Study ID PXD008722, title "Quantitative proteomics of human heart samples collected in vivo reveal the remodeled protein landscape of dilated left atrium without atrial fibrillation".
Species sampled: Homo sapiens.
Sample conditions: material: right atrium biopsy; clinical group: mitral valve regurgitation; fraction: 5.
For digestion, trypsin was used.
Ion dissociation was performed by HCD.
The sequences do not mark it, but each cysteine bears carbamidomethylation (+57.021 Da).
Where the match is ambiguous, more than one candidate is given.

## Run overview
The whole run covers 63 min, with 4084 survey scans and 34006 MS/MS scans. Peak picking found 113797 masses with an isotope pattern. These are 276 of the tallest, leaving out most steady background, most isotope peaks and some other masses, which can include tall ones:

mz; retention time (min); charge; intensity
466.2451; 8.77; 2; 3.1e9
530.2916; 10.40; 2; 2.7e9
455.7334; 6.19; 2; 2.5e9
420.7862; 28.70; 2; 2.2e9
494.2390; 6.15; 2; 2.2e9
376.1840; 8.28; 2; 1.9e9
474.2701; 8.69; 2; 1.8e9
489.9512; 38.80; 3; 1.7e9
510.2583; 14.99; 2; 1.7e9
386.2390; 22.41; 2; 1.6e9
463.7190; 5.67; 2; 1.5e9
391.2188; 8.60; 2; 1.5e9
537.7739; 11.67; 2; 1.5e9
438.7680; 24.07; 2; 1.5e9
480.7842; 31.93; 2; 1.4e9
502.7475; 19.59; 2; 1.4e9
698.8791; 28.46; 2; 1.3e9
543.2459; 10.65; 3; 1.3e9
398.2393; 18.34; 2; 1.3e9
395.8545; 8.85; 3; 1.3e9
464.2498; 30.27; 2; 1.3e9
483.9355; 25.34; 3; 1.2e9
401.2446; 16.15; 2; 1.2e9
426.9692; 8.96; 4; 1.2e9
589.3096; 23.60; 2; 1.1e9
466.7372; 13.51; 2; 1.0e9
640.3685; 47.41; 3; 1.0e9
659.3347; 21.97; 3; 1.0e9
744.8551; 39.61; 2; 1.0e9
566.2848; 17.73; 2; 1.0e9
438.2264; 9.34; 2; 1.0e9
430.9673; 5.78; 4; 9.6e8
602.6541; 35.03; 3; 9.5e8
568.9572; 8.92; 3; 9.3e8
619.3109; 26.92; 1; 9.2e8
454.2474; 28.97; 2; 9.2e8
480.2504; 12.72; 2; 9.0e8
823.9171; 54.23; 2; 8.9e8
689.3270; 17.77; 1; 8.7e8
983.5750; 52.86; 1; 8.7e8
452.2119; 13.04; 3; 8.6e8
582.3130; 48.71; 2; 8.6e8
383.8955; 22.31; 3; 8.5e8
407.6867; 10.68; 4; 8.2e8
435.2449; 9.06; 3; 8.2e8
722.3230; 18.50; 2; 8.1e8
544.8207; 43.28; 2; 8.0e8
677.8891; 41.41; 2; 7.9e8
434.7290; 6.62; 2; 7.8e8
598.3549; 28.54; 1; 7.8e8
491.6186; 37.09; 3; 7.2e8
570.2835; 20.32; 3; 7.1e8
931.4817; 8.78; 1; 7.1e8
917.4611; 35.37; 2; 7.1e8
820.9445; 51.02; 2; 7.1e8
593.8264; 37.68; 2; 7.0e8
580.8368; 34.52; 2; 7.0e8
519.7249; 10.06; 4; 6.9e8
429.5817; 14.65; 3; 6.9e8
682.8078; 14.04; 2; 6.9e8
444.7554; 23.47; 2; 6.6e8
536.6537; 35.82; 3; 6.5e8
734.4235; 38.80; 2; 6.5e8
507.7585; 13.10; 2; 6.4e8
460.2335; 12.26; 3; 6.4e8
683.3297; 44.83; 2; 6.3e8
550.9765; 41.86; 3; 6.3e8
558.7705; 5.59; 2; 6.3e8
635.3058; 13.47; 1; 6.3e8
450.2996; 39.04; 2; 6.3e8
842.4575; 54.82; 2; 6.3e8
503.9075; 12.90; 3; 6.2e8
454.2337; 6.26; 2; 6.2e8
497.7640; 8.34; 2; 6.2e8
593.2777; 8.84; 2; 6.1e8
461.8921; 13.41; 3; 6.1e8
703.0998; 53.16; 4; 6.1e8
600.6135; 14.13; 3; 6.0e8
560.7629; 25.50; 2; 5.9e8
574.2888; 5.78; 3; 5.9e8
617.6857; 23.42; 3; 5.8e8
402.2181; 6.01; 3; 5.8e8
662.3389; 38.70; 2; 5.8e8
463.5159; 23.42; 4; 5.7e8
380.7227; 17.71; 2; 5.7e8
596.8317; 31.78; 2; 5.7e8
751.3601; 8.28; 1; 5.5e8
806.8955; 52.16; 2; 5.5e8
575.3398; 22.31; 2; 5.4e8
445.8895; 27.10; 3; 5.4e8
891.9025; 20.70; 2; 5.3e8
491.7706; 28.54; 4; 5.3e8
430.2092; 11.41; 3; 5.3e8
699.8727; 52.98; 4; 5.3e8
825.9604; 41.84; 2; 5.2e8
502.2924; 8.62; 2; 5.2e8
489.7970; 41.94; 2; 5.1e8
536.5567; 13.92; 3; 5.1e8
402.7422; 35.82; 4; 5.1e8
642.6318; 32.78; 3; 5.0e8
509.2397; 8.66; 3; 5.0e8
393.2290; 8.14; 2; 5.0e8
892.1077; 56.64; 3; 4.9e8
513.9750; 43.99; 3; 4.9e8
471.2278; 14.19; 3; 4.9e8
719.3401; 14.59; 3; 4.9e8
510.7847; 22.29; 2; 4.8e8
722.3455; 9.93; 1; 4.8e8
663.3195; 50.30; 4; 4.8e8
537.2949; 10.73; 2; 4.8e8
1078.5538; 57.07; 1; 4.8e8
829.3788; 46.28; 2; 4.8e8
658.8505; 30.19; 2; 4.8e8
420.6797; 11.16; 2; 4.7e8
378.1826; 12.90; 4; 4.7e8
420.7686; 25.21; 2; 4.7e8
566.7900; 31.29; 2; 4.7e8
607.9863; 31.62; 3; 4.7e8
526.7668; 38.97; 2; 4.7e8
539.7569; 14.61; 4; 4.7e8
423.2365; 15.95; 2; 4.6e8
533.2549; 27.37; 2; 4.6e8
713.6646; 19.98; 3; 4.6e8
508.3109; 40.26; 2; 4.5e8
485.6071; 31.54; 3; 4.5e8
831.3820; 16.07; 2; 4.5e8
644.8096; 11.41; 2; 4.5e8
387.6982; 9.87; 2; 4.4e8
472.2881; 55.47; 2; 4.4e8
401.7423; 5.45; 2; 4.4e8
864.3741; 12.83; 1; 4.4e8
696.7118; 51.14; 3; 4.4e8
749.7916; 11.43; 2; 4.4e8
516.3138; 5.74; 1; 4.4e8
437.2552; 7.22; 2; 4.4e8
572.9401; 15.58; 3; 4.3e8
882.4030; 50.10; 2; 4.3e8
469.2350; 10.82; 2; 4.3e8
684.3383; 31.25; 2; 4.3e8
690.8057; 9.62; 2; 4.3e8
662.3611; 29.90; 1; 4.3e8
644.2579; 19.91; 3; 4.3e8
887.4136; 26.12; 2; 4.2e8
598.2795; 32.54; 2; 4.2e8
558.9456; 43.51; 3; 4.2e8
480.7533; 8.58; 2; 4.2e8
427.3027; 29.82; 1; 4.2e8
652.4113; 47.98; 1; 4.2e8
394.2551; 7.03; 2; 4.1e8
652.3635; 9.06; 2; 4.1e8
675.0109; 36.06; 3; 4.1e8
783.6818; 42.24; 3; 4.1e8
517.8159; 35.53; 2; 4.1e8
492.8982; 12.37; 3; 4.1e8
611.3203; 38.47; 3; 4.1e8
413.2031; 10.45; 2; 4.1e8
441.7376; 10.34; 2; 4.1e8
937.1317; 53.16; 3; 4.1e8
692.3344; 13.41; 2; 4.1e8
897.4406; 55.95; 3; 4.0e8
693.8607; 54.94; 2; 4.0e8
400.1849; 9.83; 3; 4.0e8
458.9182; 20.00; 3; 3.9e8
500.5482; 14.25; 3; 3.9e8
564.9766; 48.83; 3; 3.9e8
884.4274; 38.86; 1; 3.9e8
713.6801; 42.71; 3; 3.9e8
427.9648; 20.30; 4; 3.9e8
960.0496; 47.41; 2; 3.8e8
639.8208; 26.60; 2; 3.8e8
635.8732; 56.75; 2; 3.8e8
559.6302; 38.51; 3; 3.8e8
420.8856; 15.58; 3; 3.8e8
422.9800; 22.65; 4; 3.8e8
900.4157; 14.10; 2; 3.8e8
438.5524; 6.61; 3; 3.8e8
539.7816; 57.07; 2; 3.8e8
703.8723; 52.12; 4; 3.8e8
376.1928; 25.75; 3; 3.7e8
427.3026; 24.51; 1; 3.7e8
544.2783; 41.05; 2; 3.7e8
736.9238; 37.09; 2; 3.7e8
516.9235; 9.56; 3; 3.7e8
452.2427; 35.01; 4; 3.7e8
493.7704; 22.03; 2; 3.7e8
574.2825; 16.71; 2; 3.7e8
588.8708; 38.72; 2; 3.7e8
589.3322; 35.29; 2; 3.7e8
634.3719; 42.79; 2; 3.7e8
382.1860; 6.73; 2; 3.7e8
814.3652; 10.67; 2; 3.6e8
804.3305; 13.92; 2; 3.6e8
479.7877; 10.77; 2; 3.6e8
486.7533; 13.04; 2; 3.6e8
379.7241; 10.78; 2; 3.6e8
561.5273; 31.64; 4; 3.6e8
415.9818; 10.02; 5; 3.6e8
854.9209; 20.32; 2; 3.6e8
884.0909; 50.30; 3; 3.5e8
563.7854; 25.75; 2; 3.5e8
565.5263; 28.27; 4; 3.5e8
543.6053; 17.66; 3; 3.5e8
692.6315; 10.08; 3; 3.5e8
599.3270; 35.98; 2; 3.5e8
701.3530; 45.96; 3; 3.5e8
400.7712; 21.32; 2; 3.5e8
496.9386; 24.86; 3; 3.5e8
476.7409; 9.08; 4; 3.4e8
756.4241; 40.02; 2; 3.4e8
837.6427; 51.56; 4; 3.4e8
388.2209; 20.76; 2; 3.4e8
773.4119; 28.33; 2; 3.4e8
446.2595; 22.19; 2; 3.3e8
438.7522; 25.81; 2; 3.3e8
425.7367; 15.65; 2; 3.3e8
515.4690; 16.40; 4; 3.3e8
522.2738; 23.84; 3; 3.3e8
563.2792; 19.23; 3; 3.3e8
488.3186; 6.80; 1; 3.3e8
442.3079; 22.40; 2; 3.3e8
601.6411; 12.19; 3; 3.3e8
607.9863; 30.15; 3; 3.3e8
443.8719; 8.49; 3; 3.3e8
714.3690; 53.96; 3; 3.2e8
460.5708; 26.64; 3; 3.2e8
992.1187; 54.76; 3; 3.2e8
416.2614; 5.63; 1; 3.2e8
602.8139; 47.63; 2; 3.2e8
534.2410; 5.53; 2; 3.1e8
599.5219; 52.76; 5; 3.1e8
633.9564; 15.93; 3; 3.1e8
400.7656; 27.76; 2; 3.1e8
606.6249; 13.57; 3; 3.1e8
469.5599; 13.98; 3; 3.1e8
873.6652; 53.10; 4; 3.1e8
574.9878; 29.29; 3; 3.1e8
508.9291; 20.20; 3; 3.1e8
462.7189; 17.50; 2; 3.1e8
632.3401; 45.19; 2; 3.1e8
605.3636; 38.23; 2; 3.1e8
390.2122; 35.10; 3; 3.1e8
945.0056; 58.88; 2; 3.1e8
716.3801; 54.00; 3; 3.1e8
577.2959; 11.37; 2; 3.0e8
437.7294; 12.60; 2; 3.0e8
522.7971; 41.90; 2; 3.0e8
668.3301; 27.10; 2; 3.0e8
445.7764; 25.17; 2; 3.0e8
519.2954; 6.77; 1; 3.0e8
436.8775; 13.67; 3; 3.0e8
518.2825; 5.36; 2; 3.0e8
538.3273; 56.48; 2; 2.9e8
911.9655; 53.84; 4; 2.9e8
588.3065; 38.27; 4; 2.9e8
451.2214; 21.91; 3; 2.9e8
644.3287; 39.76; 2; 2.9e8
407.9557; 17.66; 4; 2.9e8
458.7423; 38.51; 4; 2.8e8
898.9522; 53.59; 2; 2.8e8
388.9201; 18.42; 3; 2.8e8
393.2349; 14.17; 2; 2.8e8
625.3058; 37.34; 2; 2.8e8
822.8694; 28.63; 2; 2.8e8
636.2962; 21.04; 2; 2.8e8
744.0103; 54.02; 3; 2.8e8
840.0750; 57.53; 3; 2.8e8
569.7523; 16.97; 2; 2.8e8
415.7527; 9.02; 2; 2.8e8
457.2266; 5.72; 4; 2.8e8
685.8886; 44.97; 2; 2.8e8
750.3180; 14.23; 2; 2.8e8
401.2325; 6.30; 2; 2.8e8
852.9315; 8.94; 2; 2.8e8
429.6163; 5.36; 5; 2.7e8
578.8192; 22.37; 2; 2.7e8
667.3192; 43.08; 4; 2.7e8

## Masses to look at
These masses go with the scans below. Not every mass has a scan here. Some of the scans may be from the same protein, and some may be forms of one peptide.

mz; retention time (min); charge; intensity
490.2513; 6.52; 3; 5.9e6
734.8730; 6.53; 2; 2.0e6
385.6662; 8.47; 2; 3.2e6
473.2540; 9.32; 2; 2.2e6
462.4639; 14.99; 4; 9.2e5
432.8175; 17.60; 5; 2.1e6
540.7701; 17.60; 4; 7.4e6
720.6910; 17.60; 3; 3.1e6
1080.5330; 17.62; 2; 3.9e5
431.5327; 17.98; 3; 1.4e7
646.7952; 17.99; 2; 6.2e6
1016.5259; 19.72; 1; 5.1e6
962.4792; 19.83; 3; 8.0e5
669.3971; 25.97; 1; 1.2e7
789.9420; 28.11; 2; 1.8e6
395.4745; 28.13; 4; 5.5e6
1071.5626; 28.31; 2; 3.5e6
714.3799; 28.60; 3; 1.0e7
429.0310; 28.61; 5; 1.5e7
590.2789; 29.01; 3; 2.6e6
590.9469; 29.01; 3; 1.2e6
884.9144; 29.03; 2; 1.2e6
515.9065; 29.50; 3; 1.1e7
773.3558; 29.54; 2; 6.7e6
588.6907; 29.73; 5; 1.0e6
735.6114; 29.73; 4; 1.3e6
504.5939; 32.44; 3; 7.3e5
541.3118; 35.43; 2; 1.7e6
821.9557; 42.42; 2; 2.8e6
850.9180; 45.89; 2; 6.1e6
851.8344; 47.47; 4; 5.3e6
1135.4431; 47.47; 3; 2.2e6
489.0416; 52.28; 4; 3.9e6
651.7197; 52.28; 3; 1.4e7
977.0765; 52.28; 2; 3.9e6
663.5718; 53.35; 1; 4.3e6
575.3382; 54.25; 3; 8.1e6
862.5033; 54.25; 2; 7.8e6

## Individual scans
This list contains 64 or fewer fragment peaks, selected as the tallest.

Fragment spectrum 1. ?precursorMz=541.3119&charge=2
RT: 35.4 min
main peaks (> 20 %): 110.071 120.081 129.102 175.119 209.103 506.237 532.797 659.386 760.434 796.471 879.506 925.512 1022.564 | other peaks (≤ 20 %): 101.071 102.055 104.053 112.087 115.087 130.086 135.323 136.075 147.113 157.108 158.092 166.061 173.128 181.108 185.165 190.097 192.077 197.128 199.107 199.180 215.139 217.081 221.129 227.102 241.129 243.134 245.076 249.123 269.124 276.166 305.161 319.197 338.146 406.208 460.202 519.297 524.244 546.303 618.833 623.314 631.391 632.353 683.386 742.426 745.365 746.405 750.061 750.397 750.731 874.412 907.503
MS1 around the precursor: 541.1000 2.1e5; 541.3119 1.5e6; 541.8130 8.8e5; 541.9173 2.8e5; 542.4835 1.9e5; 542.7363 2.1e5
Ion assignments: 175.119 -> y1; 683.386 -> y5; 796.471 -> y6; 925.512 -> y7; 546.303 -> b4; 659.386 -> b5; 760.434 -> b6; 907.503 -> b7; 157.108 -> y1-H2O; 158.092 -> y1-NH3; 305.161 -> y2-NH3; 406.208 -> y3-NH3; 519.297 -> y4-NH3; 269.124 -> b2-NH3; 742.426 -> b6-H2O; 631.391 -> a5; 879.506 -> a7; 532.797 -> precursor-NH3++; 197.128 -> internal-IT-H2O; 215.139 -> internal-IT; 221.129 -> internal-TF-CO; 243.134 -> internal-EI; 249.123 -> internal-TF; 102.055 -> imm. E; 112.087 -> imm. R-NH3; 120.081 -> imm. F
Putative IDs:
- REIFITFR	almost certain
From: DnaJ homolog subfamily A member 3, mitochondrial (DNAJA3, Q96EY1)

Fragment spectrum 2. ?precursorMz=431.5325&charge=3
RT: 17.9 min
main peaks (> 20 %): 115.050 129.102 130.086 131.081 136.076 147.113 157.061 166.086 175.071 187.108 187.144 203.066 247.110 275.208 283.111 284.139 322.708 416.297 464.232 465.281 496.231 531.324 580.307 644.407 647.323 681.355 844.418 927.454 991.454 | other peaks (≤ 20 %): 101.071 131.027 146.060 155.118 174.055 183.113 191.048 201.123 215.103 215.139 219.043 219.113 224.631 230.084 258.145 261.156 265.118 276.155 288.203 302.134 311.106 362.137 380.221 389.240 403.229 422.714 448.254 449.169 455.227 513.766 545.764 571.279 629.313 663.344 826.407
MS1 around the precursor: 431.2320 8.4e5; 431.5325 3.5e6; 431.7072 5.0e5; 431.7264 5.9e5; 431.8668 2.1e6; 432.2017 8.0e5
Ion assignments: 147.113 -> y1; 275.208 -> y2; 465.281 -> y3; 580.307 -> y4; 681.355 -> y5; 844.418 -> y6; 422.714 -> y6++; 991.454 -> y7; 496.231 -> y7++; 545.764 -> y8++; 203.066 -> b2; 302.134 -> b3; 449.169 -> b4; 129.102 -> y1-H2O; 130.086 -> y1-NH3; 448.254 -> y3-NH3; 224.631 -> y3-NH3++; 663.344 -> y5-H2O; 826.407 -> y6-H2O; 927.454 -> y7-CH4SO; 464.232 -> y7-CH4SO++; 513.766 -> y8-CH4SO++; 175.071 -> a2; 362.137 -> internal-DVM[Oxidation]; 136.076 -> imm. Y
Putative IDs:
- SDVM[Oxidation]YTDW[Trp->Kynurenin]KK	highly likely
From: Alpha-1-acid glycoprotein 2 (ORM2, P19652)

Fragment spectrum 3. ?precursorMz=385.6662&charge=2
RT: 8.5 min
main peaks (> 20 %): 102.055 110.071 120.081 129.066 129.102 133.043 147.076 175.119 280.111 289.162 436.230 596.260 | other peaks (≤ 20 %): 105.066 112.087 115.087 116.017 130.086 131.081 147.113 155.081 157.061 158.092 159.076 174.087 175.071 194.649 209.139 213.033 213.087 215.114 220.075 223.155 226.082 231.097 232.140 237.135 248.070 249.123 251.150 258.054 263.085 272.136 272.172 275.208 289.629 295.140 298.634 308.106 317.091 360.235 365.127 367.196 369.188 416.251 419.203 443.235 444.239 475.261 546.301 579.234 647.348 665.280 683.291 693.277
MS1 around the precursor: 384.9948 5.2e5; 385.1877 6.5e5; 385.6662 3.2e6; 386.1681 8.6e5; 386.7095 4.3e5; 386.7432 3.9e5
Ion assignments: 175.119 -> y1; 232.140 -> y2; 289.162 -> y3; 436.230 -> y4; 596.260 -> y5; 298.634 -> y5++; 683.291 -> y6; 175.071 -> b2; 158.092 -> y1-NH3; 215.114 -> y2-NH3; 272.136 -> y3-NH3; 419.203 -> y4-NH3; 579.234 -> y5-NH3; 665.280 -> y6-H2O; 157.061 -> b2-H2O; 317.091 -> b3-H2O; 147.076 -> a2; 220.075 -> internal-SC-CO; 248.070 -> internal-SC; 280.111 -> internal-CF-CO; 308.106 -> internal-CF; 365.127 -> internal-CFG; 112.087 -> imm. R-NH3; 120.081 -> imm. F; 133.043 -> imm. C(cam)
Putative IDs:
- SSCFGGR	almost certain
From: Natriuretic peptides A (NPPA, P01160)

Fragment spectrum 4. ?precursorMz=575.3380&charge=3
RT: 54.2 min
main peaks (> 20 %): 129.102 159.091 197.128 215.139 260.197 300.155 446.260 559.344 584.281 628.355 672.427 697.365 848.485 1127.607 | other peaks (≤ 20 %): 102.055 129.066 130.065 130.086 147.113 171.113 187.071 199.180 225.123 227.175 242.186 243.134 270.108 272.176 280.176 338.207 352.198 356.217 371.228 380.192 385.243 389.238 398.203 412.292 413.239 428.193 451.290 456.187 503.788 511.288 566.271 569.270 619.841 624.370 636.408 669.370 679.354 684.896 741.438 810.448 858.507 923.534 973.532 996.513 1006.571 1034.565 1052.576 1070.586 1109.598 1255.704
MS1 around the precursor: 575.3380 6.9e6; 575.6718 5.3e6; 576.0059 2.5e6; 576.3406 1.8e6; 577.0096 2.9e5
Ion assignments: 147.113 -> y1; 260.197 -> y2; 389.238 -> y3; 446.260 -> y4; 559.344 -> y5; 280.176 -> y5++; 672.427 -> y6; 858.507 -> y7; 973.532 -> y8; 1070.586 -> y9; 1127.607 -> y10; 1255.704 -> y11; 628.355 -> y11++; 684.896 -> y12++; 741.438 -> y13++; 243.134 -> b2; 356.217 -> b3; 1052.576 -> b9; 129.102 -> y1-H2O; 130.086 -> y1-NH3; 242.186 -> y2-H2O; 371.228 -> y3-H2O; 1109.598 -> y10-H2O; 619.841 -> y11-NH3++; 225.123 -> b2-H2O; 338.207 -> b3-H2O; 451.290 -> b4-H2O; 636.408 -> b6-H2O; 848.485 -> b8-H2O; 1034.565 -> b9-H2O; 102.055 -> a1; 215.139 -> a2; 171.113 -> internal-LG; 187.071 -> internal-GE; 199.180 -> internal-IL-CO; 227.175 -> internal-IL; 270.108 -> internal-GPD; 300.155 -> internal-LGE; 398.203 -> internal-KGPD; 412.292 -> internal-LLKG; 413.239 -> internal-ILGE; 456.187 -> internal-GPDW; 159.091 -> imm. W
Putative IDs:
- EILLKGPDWILGEIK	almost certain
From: NADH dehydrogenase [ubiquinone] flavoprotein 1, mitochondrial (NDUFV1, P49821)

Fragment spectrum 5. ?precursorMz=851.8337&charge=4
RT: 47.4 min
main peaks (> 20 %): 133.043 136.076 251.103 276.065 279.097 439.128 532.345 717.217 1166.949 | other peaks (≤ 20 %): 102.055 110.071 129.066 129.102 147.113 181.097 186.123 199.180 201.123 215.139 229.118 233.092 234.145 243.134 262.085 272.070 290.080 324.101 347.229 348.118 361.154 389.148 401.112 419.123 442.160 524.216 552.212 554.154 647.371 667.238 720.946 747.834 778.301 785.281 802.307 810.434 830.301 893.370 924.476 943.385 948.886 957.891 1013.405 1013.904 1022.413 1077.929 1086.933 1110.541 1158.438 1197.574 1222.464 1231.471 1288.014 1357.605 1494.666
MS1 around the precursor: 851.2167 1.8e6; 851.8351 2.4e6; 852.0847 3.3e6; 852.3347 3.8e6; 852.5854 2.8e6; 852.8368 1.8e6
Ion assignments: 147.113 -> y1; 234.145 -> y2; 347.229 -> y3; 532.345 -> y5; 647.371 -> y6; 810.434 -> y7; 924.476 -> y8; 1110.541 -> y10; 1197.574 -> y11; 1357.605 -> y12; 1494.666 -> y13; 747.834 -> y13++; 893.370 -> y15++; 957.891 -> y16++; 1022.413 -> y17++; 1086.933 -> y18++; 1166.949 -> y19++; 778.301 -> y19+++; 1231.471 -> y20++; 1288.014 -> y21++; 279.097 -> b2; 442.160 -> b3; 717.217 -> b5; 830.301 -> b6; 943.385 -> b7; 129.102 -> y1-H2O; 948.886 -> y16-H2O++; 1013.405 -> y17-H2O++; 1013.904 -> y17-NH3++; 1077.929 -> y18-H2O++; 1158.438 -> y19-NH3++; 1222.464 -> y20-H2O++; 251.103 -> a2; 802.307 -> a6; 186.123 -> internal-GK; 201.123 -> internal-IS; 215.139 -> internal-LE-CO; 229.118 -> internal-DI; 243.134 -> internal-LE; 262.085 -> internal-EC-CO; 272.070 -> internal-EC-H2O; 276.065 -> internal-CD; 290.080 -> internal-EC; 324.101 -> internal-YC; 389.148 -> internal-CDI; 401.112 -> internal-ECE-H2O; 419.123 -> internal-ECE; 439.128 -> internal-DYC; 552.212 -> internal-YCDI; 554.154 -> internal-DYCD; 102.055 -> imm. E; 110.071 -> imm. H; 133.043 -> imm. C(cam); 136.076 -> imm. Y
Putative IDs:
- YDYCDILECEEECMHCSGENYDGKISK	almost certain
From: Plasminogen (PLG, P00747)

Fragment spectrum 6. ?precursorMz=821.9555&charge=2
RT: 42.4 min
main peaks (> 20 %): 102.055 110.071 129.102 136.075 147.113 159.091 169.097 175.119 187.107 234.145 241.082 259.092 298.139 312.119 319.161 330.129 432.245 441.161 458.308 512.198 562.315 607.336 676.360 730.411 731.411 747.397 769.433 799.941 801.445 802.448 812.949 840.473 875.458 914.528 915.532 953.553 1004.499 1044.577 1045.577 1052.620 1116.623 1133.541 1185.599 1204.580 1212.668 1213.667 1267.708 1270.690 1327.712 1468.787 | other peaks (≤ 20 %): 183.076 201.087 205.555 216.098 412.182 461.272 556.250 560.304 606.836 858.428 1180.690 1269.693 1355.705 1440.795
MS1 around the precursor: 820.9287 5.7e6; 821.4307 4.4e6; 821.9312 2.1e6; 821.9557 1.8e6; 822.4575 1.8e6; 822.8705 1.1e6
Ion assignments: 175.119 -> y1; 458.308 -> y4; 1185.599 -> b12; 1355.705 -> b14; 1468.787 -> b15; 769.433 -> y7-NH3; 840.473 -> y8-NH3; 953.553 -> y9-NH3; 1052.620 -> y10-NH3; 1267.708 -> y13-NH3; 556.250 -> b6-H2O; 1327.712 -> a14; 1440.795 -> a15; 812.949 -> precursor-H2O++; 216.098 -> internal-SGA; 159.091 -> imm. W
Putative IDs:
- ATWSGAVLAGRDAVLR	about even
From: Alpha-1B-glycoprotein (A1BG, P04217), if the peptide is right
Probably co-isolated: VSEGGPAEIAGLQIGDK, charge 2, m/z 820.93; its peaks: 147.113 -> y1; 187.107 -> b2; 319.161 -> y3; 432.245 -> y4; 560.304 -> y5; 730.411 -> y7; 801.445 -> y8; 914.528 -> y9

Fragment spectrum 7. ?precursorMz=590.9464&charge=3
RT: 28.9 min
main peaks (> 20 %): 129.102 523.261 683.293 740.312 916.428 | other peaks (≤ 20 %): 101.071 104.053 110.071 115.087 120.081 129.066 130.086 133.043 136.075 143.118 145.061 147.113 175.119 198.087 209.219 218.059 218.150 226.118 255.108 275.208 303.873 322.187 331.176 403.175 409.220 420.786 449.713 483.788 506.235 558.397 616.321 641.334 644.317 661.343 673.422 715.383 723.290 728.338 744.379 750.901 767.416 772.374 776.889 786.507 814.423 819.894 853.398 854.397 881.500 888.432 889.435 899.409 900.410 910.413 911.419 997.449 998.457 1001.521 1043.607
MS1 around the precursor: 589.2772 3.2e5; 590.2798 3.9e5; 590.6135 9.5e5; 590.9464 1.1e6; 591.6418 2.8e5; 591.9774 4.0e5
Ion assignments: 175.119 -> y1; 322.187 -> y2; 409.220 -> y3; 523.261 -> y4; 683.293 -> y5; 740.312 -> y6; 853.398 -> y7; 910.413 -> y8; 997.449 -> y9; 403.175 -> b3; 644.317 -> b6; 772.374 -> b7; 916.428 -> b9; 506.235 -> y4-NH3; 723.290 -> y6-NH3; 899.409 -> b9-NH3; 449.713 -> b9-H2O++; 616.321 -> a6; 744.379 -> a7; 888.432 -> a9; 129.066 -> internal-GA; 145.061 -> internal-SG; 218.059 -> internal-GC; 101.071 -> imm. Q; 104.053 -> imm. M; 120.081 -> imm. F; 133.043 -> imm. C(cam); 854.397 -> y7 13C; 889.435 -> a9 13C; 900.410 -> b9-NH3 13C; 911.419 -> y8 13C; 998.457 -> y9 13C
Putative IDs:
- MDRIGAQSGLGCNSFR via the M+2 peak	almost certain
From: Natriuretic peptides A (NPPA, P01160)

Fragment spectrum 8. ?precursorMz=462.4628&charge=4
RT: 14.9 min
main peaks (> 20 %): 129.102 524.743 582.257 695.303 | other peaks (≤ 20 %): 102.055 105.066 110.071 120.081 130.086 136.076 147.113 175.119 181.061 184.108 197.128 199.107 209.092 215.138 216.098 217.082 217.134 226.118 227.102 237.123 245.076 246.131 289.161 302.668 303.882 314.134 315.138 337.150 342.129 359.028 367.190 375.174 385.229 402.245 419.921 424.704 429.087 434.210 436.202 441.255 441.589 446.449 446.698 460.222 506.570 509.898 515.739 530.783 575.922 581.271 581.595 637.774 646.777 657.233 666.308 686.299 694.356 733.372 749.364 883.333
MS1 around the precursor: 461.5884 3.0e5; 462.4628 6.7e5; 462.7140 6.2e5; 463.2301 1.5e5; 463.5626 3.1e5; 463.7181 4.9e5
Ion assignments: none
Putative IDs: not identified

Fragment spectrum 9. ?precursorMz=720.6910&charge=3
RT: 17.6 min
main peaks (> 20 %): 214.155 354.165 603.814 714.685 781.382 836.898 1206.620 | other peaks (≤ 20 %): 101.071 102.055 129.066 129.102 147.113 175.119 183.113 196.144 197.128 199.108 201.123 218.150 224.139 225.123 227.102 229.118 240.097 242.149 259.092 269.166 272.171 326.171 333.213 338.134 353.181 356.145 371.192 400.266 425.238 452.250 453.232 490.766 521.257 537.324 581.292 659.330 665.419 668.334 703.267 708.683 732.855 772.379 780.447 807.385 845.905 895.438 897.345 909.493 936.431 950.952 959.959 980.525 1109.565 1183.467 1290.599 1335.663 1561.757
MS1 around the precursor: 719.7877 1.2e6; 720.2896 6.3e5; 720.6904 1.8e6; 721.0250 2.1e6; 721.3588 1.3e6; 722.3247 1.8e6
Ion assignments: 175.119 -> y1; 272.171 -> y2; 400.266 -> y3; 537.324 -> y4; 269.166 -> y4++; 665.419 -> y5; 333.213 -> y5++; 780.447 -> y6; 909.493 -> y7; 980.525 -> y8; 490.766 -> y8++; 1109.565 -> y9; 1206.620 -> y10; 603.814 -> y10++; 1335.663 -> y11; 668.334 -> y11++; 732.855 -> y12++; 1561.757 -> y13; 781.382 -> y13++; 845.905 -> y14++; 895.438 -> y15++; 959.959 -> y16++; 242.149 -> b2; 371.192 -> b3; 659.330 -> y11-H2O++; 772.379 -> y13-H2O++; 836.898 -> y14-H2O++; 950.952 -> y16-H2O++; 224.139 -> b2-H2O; 225.123 -> b2-NH3; 353.181 -> b3-H2O; 354.165 -> b3-NH3; 452.250 -> b4-H2O; 453.232 -> b4-NH3; 581.292 -> b5-H2O; 807.385 -> b7-H2O; 936.431 -> b8-H2O; 101.071 -> a1; 214.155 -> a2; 714.685 -> precursor-H2O+++; 199.108 -> internal-EP-CO; 201.123 -> internal-EV-CO; 227.102 -> internal-EP; 229.118 -> internal-EV; 259.092 -> internal-EE; 326.171 -> internal-VEP; 338.134 -> internal-EPE-H2O; 356.145 -> internal-EPE; 102.055 -> imm. E
Putative IDs:
- QLEVEPEEPEAEN[Deamidated]KHKPR	almost certain
From: Lon protease homolog, mitochondrial (LONP1, P36776)

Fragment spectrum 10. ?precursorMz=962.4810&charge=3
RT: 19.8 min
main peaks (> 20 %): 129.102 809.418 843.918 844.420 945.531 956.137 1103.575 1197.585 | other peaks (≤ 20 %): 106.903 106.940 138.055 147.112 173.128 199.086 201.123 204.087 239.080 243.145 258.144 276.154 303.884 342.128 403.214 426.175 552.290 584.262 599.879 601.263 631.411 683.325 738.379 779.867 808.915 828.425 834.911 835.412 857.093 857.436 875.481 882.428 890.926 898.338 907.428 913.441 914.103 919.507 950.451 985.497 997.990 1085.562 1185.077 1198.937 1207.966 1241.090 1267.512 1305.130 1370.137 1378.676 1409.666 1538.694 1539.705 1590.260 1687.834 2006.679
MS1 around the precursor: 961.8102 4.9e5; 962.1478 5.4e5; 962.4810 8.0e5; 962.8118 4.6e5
Ion assignments: none
Putative IDs: unknown

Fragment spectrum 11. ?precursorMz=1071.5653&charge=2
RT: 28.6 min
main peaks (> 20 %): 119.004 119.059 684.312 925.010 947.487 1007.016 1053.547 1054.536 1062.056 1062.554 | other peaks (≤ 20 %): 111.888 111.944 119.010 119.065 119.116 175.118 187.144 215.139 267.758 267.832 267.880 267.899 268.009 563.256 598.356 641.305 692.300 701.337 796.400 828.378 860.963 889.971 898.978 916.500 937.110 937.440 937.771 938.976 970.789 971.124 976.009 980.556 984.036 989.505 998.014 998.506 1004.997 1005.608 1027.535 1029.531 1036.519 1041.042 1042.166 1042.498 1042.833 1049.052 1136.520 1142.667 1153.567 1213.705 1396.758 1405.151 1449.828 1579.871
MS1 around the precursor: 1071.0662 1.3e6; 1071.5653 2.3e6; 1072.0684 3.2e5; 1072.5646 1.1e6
Ion assignments: 1005.608 -> y8; 1142.667 -> y9; 1213.705 -> y10; 1449.828 -> y12; 925.010 -> y16++; 563.256 -> b5; 692.300 -> b6; 1136.520 -> b10; 889.971 -> b15++; 947.487 -> b16++; 998.014 -> b17++; 598.356 -> y10-H2O++; 916.500 -> y16-NH3++; 938.976 -> b16-NH3++; 989.505 -> b17-NH3++; 1062.056 -> precursor-H2O++; 1062.554 -> precursor-NH3++; 998.506 -> b17++ 13C
Putative IDs:
- YEGGREHVAHLLFLRDTK via the M+1 peak	almost certain
From: Alpha-1-acid glycoprotein 2 (ORM2, P19652)

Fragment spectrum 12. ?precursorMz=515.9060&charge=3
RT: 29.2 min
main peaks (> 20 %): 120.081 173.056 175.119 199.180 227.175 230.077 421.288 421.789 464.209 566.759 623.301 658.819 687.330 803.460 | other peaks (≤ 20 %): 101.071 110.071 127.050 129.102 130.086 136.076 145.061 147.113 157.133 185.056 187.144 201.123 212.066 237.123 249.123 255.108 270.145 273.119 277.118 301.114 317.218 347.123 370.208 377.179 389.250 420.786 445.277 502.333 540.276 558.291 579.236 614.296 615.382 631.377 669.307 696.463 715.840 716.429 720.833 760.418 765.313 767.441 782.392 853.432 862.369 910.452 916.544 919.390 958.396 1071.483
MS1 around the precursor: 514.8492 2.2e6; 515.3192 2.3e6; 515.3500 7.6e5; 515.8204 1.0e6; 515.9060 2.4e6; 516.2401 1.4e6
Ion assignments: 175.119 -> y1; 377.179 -> y3; 464.209 -> y4; 579.236 -> y5; 765.313 -> y6; 862.369 -> y7; 919.390 -> y8; 566.759 -> y10++; 623.301 -> y11++; 658.819 -> y12++; 687.330 -> y13++; 715.840 -> y14++; 173.056 -> b2; 230.077 -> b3; 301.114 -> b4; 273.119 -> y2-NH3; 614.296 -> y11-H2O++; 212.066 -> b3-H2O; 145.061 -> a2
Putative IDs:
- DGGALGRGPWDSSDR	almost certain
From: Natriuretic peptides A (NPPA, P01160)

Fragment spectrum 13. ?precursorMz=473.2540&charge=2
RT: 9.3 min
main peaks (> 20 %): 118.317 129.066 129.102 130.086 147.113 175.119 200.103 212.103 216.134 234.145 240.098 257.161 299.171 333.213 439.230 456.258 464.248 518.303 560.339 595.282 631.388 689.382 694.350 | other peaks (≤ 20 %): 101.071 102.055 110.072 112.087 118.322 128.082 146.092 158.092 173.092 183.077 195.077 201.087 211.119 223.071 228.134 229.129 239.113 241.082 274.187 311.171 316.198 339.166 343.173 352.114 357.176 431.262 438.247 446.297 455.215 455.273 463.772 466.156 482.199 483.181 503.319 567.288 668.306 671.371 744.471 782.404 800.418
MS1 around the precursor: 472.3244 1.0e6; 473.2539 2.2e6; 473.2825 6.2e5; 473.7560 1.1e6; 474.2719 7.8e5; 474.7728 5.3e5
Ion assignments: 147.113 -> y1; 234.145 -> y2; 333.213 -> y3; 446.297 -> y4; 503.319 -> y5; 560.339 -> y6; 689.382 -> y7; 129.102 -> y1-H2O; 130.086 -> y1-NH3; 216.134 -> y2-H2O; 671.371 -> y7-H2O; 800.418 -> y8-NH3; 239.113 -> b2-H2O; 240.098 -> b2-NH3; 482.199 -> b5-H2O; 483.181 -> b5-NH3; 595.282 -> b6-H2O; 694.350 -> b7-H2O; 101.071 -> a1; 229.129 -> a2; 464.248 -> precursor-H2O++; 228.134 -> internal-GGI; 357.176 -> internal-EGGI; 102.055 -> imm. E
Putative IDs:
- QQEGGIVSK	almost certain
From: Heat shock protein beta-8 (HSPB8, Q9UJY1)

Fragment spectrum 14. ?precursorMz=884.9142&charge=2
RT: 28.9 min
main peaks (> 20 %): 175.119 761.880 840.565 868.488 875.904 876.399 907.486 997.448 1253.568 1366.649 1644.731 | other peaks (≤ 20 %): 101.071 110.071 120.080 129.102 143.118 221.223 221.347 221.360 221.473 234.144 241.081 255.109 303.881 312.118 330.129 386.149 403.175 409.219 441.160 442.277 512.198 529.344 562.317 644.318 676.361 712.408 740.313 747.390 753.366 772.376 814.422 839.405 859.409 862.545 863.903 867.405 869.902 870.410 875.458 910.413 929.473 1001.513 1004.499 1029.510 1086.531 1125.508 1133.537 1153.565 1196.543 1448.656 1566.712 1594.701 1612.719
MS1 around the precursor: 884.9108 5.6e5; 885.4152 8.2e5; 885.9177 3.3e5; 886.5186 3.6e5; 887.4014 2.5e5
Ion assignments: 175.119 -> y1; 409.219 -> y3; 740.313 -> y6; 910.413 -> y8; 997.448 -> y9; 1125.508 -> y10; 1196.543 -> y11; 1253.568 -> y12; 1366.649 -> y13; 761.880 -> y14++; 403.175 -> b3; 644.318 -> b6; 772.376 -> b7; 859.409 -> b8; 1029.510 -> b10; 1086.531 -> b11; 1594.701 -> b15; 753.366 -> y14-NH3++; 386.149 -> b3-NH3; 1001.513 -> a10; 1566.712 -> a15; 875.904 -> precursor-H2O++; 876.399 -> precursor-NH3++; 101.071 -> imm. Q; 120.080 -> imm. F
Putative IDs:
- MDRIGAQSGLGCNSFR	almost certain
From: Natriuretic peptides A (NPPA, P01160)

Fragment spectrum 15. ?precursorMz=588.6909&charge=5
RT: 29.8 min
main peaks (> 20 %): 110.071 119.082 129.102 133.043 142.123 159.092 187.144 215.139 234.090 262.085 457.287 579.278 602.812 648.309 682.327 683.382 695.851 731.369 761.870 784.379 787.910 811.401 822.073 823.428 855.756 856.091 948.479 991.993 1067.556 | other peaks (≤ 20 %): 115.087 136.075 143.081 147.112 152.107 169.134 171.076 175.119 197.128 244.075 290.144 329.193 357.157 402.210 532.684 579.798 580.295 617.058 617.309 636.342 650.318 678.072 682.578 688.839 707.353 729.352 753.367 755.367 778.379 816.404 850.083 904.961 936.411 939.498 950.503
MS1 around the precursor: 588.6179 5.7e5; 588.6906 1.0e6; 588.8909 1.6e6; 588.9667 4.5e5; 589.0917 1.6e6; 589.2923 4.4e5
Ion assignments: 175.119 -> y1; 329.193 -> y3; 457.287 -> y4; 683.382 -> y6; 939.498 -> y8; 1067.556 -> y9; 602.812 -> y10++; 402.210 -> y10+++; 695.851 -> y11++; 731.369 -> y12++; 787.910 -> y13++; 823.428 -> y14++; 904.961 -> y15++; 948.479 -> y16++; 991.993 -> y17++; 707.353 -> y18+++; 755.367 -> y20+++; 784.379 -> y21+++; 822.073 -> y22+++; 855.756 -> y23+++; 215.139 -> b2; 197.128 -> b2-H2O; 357.157 -> b3-H2O; 187.144 -> a2; 234.090 -> internal-TC-CO; 244.075 -> internal-TC-H2O; 262.085 -> internal-TC; 110.071 -> imm. H; 133.043 -> imm. C(cam); 136.075 -> imm. Y; 159.092 -> imm. W; 856.091 -> y23+++ 13C
Putative IDs:
- LTCTLSSGHSSYAIAWHQQQPEKGPR	almost certain
From: Immunoglobulin lambda variable 4-69 (IGLV4-69, A0A075B6H9)

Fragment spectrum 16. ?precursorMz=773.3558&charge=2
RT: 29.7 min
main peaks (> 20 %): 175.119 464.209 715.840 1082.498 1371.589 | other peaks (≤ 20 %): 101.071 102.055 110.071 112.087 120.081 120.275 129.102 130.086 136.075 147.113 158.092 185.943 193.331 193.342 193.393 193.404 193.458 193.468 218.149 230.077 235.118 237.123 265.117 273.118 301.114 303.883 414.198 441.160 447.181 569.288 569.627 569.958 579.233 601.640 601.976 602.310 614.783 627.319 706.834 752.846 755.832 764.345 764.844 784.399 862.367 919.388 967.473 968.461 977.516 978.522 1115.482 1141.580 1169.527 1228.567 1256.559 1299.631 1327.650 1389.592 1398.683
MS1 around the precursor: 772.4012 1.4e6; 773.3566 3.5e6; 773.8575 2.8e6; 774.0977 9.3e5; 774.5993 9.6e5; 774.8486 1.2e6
The same neutral mass as scan 12, at another charge. The peaks in common include that scan's b3, b4, y1, y4, y5, y7, y8 and y14++.
Ion assignments: 175.119 -> y1; 464.209 -> y4; 579.233 -> y5; 862.367 -> y7; 919.388 -> y8; 715.840 -> y14++; 230.077 -> b3; 301.114 -> b4; 414.198 -> b5; 627.319 -> b7; 967.473 -> b10; 1082.498 -> b11; 1169.527 -> b12; 1256.559 -> b13; 1371.589 -> b14; 158.092 -> y1-NH3; 273.118 -> y2-NH3; 447.181 -> y4-NH3; 1115.482 -> y10-NH3; 1228.567 -> y11-NH3; 614.783 -> y11-NH3++; 706.834 -> y14-H2O++; 764.345 -> precursor-H2O++; 764.844 -> precursor-NH3++; 112.087 -> imm. R-NH3
Putative IDs:
- DGGALGRGPWDSSDR	almost certain
From: Natriuretic peptides A (NPPA, P01160)

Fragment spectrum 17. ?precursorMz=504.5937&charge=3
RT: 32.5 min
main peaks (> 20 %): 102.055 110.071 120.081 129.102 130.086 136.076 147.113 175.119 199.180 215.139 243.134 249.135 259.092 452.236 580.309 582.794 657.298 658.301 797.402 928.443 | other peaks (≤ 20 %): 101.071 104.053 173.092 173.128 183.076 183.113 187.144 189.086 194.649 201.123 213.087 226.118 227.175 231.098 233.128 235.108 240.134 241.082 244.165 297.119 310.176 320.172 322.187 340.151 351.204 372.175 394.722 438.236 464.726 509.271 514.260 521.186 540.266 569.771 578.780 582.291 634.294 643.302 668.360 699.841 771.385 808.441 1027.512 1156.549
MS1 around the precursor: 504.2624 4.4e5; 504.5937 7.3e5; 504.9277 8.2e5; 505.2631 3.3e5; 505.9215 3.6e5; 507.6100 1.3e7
Ion assignments: 147.113 -> y1; 310.176 -> y2; 540.266 -> y4; 668.360 -> y5; 797.402 -> y6; 928.443 -> y7; 464.726 -> y7++; 1027.512 -> y8; 514.260 -> y8++; 1156.549 -> y9; 578.780 -> y9++; 643.302 -> y10++; 699.841 -> y11++; 227.175 -> b2; 129.102 -> y1-H2O; 130.086 -> y1-NH3; 569.771 -> y9-H2O++; 634.294 -> y10-H2O++; 199.180 -> a2; 372.175 -> internal-LEE; 102.055 -> imm. E; 104.053 -> imm. M; 136.076 -> imm. Y
Putative IDs:
- ILEEVMEKETYK	almost certain
From: Endoplasmic reticulum junction formation protein lunapark (LNPK, Q9C0E8)

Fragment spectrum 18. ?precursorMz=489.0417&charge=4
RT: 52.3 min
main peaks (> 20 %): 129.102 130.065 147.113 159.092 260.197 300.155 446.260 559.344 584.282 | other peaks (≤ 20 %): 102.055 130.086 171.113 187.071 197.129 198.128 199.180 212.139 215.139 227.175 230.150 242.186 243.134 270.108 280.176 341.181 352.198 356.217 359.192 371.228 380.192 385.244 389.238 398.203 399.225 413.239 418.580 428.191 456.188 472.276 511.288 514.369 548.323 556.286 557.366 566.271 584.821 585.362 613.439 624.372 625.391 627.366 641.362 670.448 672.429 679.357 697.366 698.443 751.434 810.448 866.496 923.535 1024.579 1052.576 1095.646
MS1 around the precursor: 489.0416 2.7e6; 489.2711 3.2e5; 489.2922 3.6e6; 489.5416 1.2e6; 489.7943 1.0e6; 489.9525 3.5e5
Against scan 4, the neutral mass is about 229.15 Da heavier. Shared peaks include that scan's y1, y2, y3, y4, y5, y5++ and y6. Shifted by that mass: that scan's b2 to 472.276 (b4 here), b3 to 585.362 (b5 here).
Ion assignments: 147.113 -> y1; 260.197 -> y2; 389.238 -> y3; 446.260 -> y4; 559.344 -> y5; 280.176 -> y5++; 672.429 -> y6; 230.150 -> b2; 359.192 -> b3; 472.276 -> b4; 585.362 -> b5; 698.443 -> b6; 1095.646 -> b10; 548.323 -> b10++; 641.362 -> b11++; 129.102 -> y1-H2O; 130.086 -> y1-NH3; 242.186 -> y2-H2O; 371.228 -> y3-H2O; 1052.576 -> y9-H2O; 212.139 -> b2-H2O; 341.181 -> b3-H2O; 557.366 -> a5; 670.448 -> a6; 171.113 -> internal-LG; 187.071 -> internal-GE; 199.180 -> internal-IL-CO; 215.139 -> internal-EI-CO; 227.175 -> internal-IL; 243.134 -> internal-EI; 270.108 -> internal-GPD; 300.155 -> internal-LGE; 356.217 -> internal-EIL; 398.203 -> internal-KGPD; 413.239 -> internal-ILGE; 456.188 -> internal-GPDW; 102.055 -> imm. E; 159.092 -> imm. W
Putative IDs:
- TKEILLKGPDWILGEIK	almost certain
From: NADH dehydrogenase [ubiquinone] flavoprotein 1, mitochondrial (NDUFV1, P49821)

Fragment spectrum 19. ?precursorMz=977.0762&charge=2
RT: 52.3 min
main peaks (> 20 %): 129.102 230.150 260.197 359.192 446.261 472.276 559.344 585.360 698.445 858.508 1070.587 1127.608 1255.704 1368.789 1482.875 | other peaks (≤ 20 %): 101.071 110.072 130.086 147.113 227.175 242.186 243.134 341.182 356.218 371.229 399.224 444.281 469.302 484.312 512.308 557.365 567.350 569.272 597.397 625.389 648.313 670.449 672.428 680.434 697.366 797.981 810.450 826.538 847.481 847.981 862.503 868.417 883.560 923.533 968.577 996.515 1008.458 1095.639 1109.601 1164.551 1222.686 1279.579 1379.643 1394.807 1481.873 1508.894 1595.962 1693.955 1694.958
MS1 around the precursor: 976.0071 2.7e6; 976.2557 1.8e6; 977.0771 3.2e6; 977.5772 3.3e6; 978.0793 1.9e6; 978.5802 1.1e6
Same neutral mass as scan 18, at another charge and at about the same time. The peaks in common include that scan's b5, b6, b10, y1, y2, y4, y5 and y6.
Ion assignments: 147.113 -> y1; 260.197 -> y2; 446.261 -> y4; 559.344 -> y5; 672.428 -> y6; 858.508 -> y7; 1070.587 -> y9; 1127.608 -> y10; 1255.704 -> y11; 1368.789 -> y12; 1481.873 -> y13; 797.981 -> y14++; 862.503 -> y15++; 230.150 -> b2; 359.192 -> b3; 472.276 -> b4; 585.360 -> b5; 698.445 -> b6; 826.538 -> b7; 883.560 -> b8; 1095.639 -> b10; 1394.807 -> b12; 1693.955 -> b15; 847.481 -> b15++; 129.102 -> y1-H2O; 130.086 -> y1-NH3; 242.186 -> y2-H2O; 371.229 -> y3-H2O; 1109.601 -> y10-H2O; 341.182 -> b3-H2O; 567.350 -> b5-H2O; 680.434 -> b6-H2O; 444.281 -> a4; 557.365 -> a5; 670.449 -> a6; 227.175 -> internal-IL; 243.134 -> internal-EI; 356.218 -> internal-EIL; 469.302 -> internal-EILL; 484.312 -> internal-KEIL; 847.981 -> b15++ 13C; 1482.875 -> y13 13C; 1694.958 -> b15 13C
Putative IDs:
- TKEILLKGPDWILGEIK	almost certain
From: NADH dehydrogenase [ubiquinone] flavoprotein 1, mitochondrial (NDUFV1, P49821)

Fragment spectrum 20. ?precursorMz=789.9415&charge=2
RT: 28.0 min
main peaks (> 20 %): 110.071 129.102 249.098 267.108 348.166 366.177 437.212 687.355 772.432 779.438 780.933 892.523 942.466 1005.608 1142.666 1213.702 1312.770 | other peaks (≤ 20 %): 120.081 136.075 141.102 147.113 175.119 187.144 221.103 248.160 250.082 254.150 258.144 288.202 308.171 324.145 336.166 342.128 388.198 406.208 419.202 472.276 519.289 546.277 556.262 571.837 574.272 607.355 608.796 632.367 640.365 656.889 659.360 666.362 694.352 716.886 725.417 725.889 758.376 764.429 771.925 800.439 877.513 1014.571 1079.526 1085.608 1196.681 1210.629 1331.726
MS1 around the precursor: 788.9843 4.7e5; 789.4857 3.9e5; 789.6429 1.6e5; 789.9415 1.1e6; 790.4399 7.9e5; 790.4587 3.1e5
Ion assignments: 147.113 -> y1; 248.160 -> y2; 519.289 -> y4; 632.367 -> y5; 779.438 -> y6; 892.523 -> y7; 1005.608 -> y8; 1142.666 -> y9; 571.837 -> y9++; 1213.702 -> y10; 607.355 -> y10++; 1312.770 -> y11; 656.889 -> y11++; 725.417 -> y12++; 267.108 -> b2; 366.177 -> b3; 437.212 -> b4; 574.272 -> b5; 687.355 -> b6; 800.439 -> b7; 1331.726 -> b11; 666.362 -> b11++; 716.886 -> b12++; 129.102 -> y1-H2O; 1196.681 -> y10-NH3; 249.098 -> b2-H2O; 348.166 -> b3-H2O; 419.202 -> b4-H2O; 556.262 -> b5-H2O; 546.277 -> a5; 659.360 -> a6; 780.933 -> precursor-H2O++; 308.171 -> internal-HVA; 110.071 -> imm. H; 120.081 -> imm. F
Putative IDs:
- EHVAHLLFLRDTK	almost certain
From: Alpha-1-acid glycoprotein 2 (ORM2, P19652)

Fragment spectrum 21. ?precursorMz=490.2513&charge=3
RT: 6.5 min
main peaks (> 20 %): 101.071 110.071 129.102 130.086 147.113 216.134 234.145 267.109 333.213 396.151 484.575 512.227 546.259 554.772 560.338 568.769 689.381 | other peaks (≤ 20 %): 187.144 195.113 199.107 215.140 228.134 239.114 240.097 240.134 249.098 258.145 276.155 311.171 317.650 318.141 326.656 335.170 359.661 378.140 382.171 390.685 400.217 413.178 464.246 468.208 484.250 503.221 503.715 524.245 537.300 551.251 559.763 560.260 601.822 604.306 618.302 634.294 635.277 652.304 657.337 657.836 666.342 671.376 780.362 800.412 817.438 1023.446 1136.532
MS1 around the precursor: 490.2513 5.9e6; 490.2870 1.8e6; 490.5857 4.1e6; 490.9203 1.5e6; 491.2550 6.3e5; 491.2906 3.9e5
Against scan 13, this peptide measures about 523.24 Da heavier. Shared peaks include scan 13's y1, y2, y3, y6 and y7.
Ion assignments: 147.113 -> y1; 234.145 -> y2; 333.213 -> y3; 560.338 -> y6; 689.381 -> y7; 817.438 -> y8; 537.300 -> y10++; 601.822 -> y11++; 666.342 -> y12++; 267.109 -> b2; 396.151 -> b3; 524.245 -> b4; 652.304 -> b5; 326.656 -> b5++; 780.362 -> b6; 390.685 -> b6++; 1023.446 -> b9; 512.227 -> b9++; 1136.532 -> b10; 568.769 -> b10++; 618.302 -> b11++; 129.102 -> y1-H2O; 130.086 -> y1-NH3; 216.134 -> y2-H2O; 215.140 -> y4-NH3++; 671.376 -> y7-H2O; 800.412 -> y8-NH3; 400.217 -> y8-H2O++; 464.246 -> y9-H2O++; 657.337 -> y12-H2O++; 249.098 -> b2-H2O; 378.140 -> b3-H2O; 634.294 -> b5-H2O; 635.277 -> b5-NH3; 317.650 -> b5-H2O++; 318.141 -> b5-NH3++; 382.171 -> b6-NH3++; 503.221 -> b9-H2O++; 503.715 -> b9-NH3++; 559.763 -> b10-H2O++; 560.260 -> b10-NH3++; 239.114 -> a2; 484.250 -> precursor-H2O+++; 484.575 -> precursor-NH3+++; 228.134 -> internal-GGI; 240.134 -> internal-EK-H2O; 258.145 -> internal-EK; 101.071 -> imm. Q; 110.071 -> imm. H; 657.836 -> y12-H2O++ 13C
Putative IDs:
- HEEKQQEGGIVSK	almost certain
From: Heat shock protein beta-8 (HSPB8, Q9UJY1)

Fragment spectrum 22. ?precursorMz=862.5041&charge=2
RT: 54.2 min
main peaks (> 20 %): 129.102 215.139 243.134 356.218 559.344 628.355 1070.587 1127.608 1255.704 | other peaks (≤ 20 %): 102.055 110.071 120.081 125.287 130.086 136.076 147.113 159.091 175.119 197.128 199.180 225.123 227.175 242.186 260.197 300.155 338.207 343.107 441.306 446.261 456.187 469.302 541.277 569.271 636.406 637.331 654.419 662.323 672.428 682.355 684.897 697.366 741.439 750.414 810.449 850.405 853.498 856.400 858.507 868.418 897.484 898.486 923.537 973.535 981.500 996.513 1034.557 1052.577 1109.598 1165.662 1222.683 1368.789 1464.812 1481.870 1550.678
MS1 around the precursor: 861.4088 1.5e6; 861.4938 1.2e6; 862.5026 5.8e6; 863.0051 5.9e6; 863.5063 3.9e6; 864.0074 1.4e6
The same neutral mass as scan 4, at another charge and at about the same time. The peaks in common include scan 4's y7, y8, y9, y10, y11, y11++, y12++ and y13++.
Ion assignments: 147.113 -> y1; 260.197 -> y2; 446.261 -> y4; 559.344 -> y5; 672.428 -> y6; 858.507 -> y7; 973.535 -> y8; 1070.587 -> y9; 1127.608 -> y10; 1255.704 -> y11; 628.355 -> y11++; 1368.789 -> y12; 684.897 -> y12++; 1481.870 -> y13; 741.439 -> y13++; 243.134 -> b2; 356.218 -> b3; 469.302 -> b4; 654.419 -> b6; 1052.577 -> b9; 1165.662 -> b10; 1464.812 -> b13; 129.102 -> y1-H2O; 130.086 -> y1-NH3; 242.186 -> y2-H2O; 1109.598 -> y10-H2O; 225.123 -> b2-H2O; 338.207 -> b3-H2O; 636.406 -> b6-H2O; 1034.557 -> b9-H2O; 102.055 -> a1; 215.139 -> a2; 441.306 -> a4; 853.498 -> precursor-H2O++; 199.180 -> internal-IL-CO; 227.175 -> internal-IL; 300.155 -> internal-LGE; 456.187 -> internal-GPDW; 682.355 -> internal-PDWILG; 159.091 -> imm. W
Putative IDs:
- EILLKGPDWILGEIK	almost certain
From: NADH dehydrogenase [ubiquinone] flavoprotein 1, mitochondrial (NDUFV1, P49821)

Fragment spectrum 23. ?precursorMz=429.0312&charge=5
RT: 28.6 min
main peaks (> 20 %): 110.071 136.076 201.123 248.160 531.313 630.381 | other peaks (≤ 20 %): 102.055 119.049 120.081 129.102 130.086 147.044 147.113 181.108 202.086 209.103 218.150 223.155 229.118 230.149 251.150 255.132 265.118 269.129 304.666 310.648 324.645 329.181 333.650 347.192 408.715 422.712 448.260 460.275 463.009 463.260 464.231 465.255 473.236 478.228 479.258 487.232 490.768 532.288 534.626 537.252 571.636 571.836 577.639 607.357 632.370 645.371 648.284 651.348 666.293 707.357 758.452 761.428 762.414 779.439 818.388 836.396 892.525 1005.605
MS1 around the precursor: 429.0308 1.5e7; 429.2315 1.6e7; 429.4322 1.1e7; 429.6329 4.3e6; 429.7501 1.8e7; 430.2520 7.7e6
Relative to scan 20, the neutral mass is about 562.25 Da heavier. The peaks in common include scan 20's y1, y2, y5, y6, y7, y8, y9++ and y10++.
Ion assignments: 147.113 -> y1; 248.160 -> y2; 632.370 -> y5; 779.439 -> y6; 892.525 -> y7; 1005.605 -> y8; 571.836 -> y9++; 607.357 -> y10++; 129.102 -> y1-H2O; 130.086 -> y1-NH3; 230.149 -> y2-H2O; 761.428 -> y6-H2O; 762.414 -> y6-NH3; 265.118 -> a2; 532.288 -> internal-FLRD; 102.055 -> imm. E; 110.071 -> imm. H; 120.081 -> imm. F; 136.076 -> imm. Y
Putative IDs:
- YEGGREHVAHLLFLRDTK	highly likely
From: Alpha-1-acid glycoprotein 2 (ORM2, P19652)

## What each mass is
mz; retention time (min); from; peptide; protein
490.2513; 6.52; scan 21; HEEKQQEGGIVSK; HSPB8
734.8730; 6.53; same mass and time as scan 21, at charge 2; HEEKQQEGGIVSK; HSPB8
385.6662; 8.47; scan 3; SSCFGGR; NPPA
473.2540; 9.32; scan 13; QQEGGIVSK; HSPB8
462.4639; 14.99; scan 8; unlabelled; -
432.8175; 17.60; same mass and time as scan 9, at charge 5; QLEVEPEEPEAEN[Deamidated]KHKPR; LONP1
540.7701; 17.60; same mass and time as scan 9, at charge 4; QLEVEPEEPEAEN[Deamidated]KHKPR; LONP1
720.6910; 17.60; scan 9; QLEVEPEEPEAEN[Deamidated]KHKPR; LONP1
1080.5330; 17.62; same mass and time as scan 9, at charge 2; QLEVEPEEPEAEN[Deamidated]KHKPR; LONP1
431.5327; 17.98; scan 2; SDVM[Oxidation]YTDW[Trp->Kynurenin]KK; ORM2
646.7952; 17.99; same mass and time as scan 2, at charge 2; SDVM[Oxidation]YTDW[Trp->Kynurenin]KK; ORM2
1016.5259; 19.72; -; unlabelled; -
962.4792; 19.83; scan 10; unlabelled; -
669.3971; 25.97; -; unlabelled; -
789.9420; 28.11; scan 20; EHVAHLLFLRDTK; ORM2
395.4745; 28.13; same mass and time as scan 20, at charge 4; EHVAHLLFLRDTK; ORM2
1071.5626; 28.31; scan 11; YEGGREHVAHLLFLRDTK via the M+1 peak; ORM2
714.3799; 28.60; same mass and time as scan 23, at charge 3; YEGGREHVAHLLFLRDTK; ORM2
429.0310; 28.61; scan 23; YEGGREHVAHLLFLRDTK; ORM2
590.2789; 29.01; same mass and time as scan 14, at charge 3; MDRIGAQSGLGCNSFR; NPPA
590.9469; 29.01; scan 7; MDRIGAQSGLGCNSFR via the M+2 peak; NPPA
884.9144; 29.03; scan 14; MDRIGAQSGLGCNSFR; NPPA
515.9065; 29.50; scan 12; DGGALGRGPWDSSDR; NPPA
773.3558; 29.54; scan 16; DGGALGRGPWDSSDR; NPPA
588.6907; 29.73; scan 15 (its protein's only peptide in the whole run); LTCTLSSGHSSYAIAWHQQQPEKGPR; IGLV4-69 (rests on one peptide)
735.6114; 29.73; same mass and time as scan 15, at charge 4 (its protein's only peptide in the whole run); LTCTLSSGHSSYAIAWHQQQPEKGPR; IGLV4-69 (rests on one peptide)
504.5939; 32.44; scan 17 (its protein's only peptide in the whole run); ILEEVMEKETYK; LNPK (rests on one peptide)
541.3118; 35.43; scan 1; REIFITFR; DNAJA3
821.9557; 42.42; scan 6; ATWSGAVLAGRDAVLR (uncertain); A1BG, if the peptide is right
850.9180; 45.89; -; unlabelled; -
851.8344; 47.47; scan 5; YDYCDILECEEECMHCSGENYDGKISK; PLG
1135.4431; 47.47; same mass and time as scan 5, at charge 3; YDYCDILECEEECMHCSGENYDGKISK; PLG
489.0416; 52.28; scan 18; TKEILLKGPDWILGEIK; NDUFV1
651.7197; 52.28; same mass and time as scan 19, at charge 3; TKEILLKGPDWILGEIK; NDUFV1
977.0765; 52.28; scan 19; TKEILLKGPDWILGEIK; NDUFV1
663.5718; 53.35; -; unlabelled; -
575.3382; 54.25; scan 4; EILLKGPDWILGEIK; NDUFV1
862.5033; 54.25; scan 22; EILLKGPDWILGEIK; NDUFV1

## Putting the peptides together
- Scans 2, 11, 20 and 23: 3 peptides of Alpha-1-acid glycoprotein 2 (ORM2, P19652). These scans cover residues 109-126 and 171-180 of its 201 residues.
- Scans 3, 7, 12, 14 and 16: 3 peptides of Natriuretic peptides A (NPPA, P01160). These scans cover residues 93-107 and 128-150 of its 151 residues.
- Scans 4, 18, 19 and 22: 2 peptides of NADH dehydrogenase [ubiquinone] flavoprotein 1, mitochondrial (NDUFV1, P49821). These scans cover residues 65-81 of its 464 residues.
- Scans 13 and 21: 2 peptides of Heat shock protein beta-8 (HSPB8, Q9UJY1). These scans cover residues 125-137 of its 196 residues.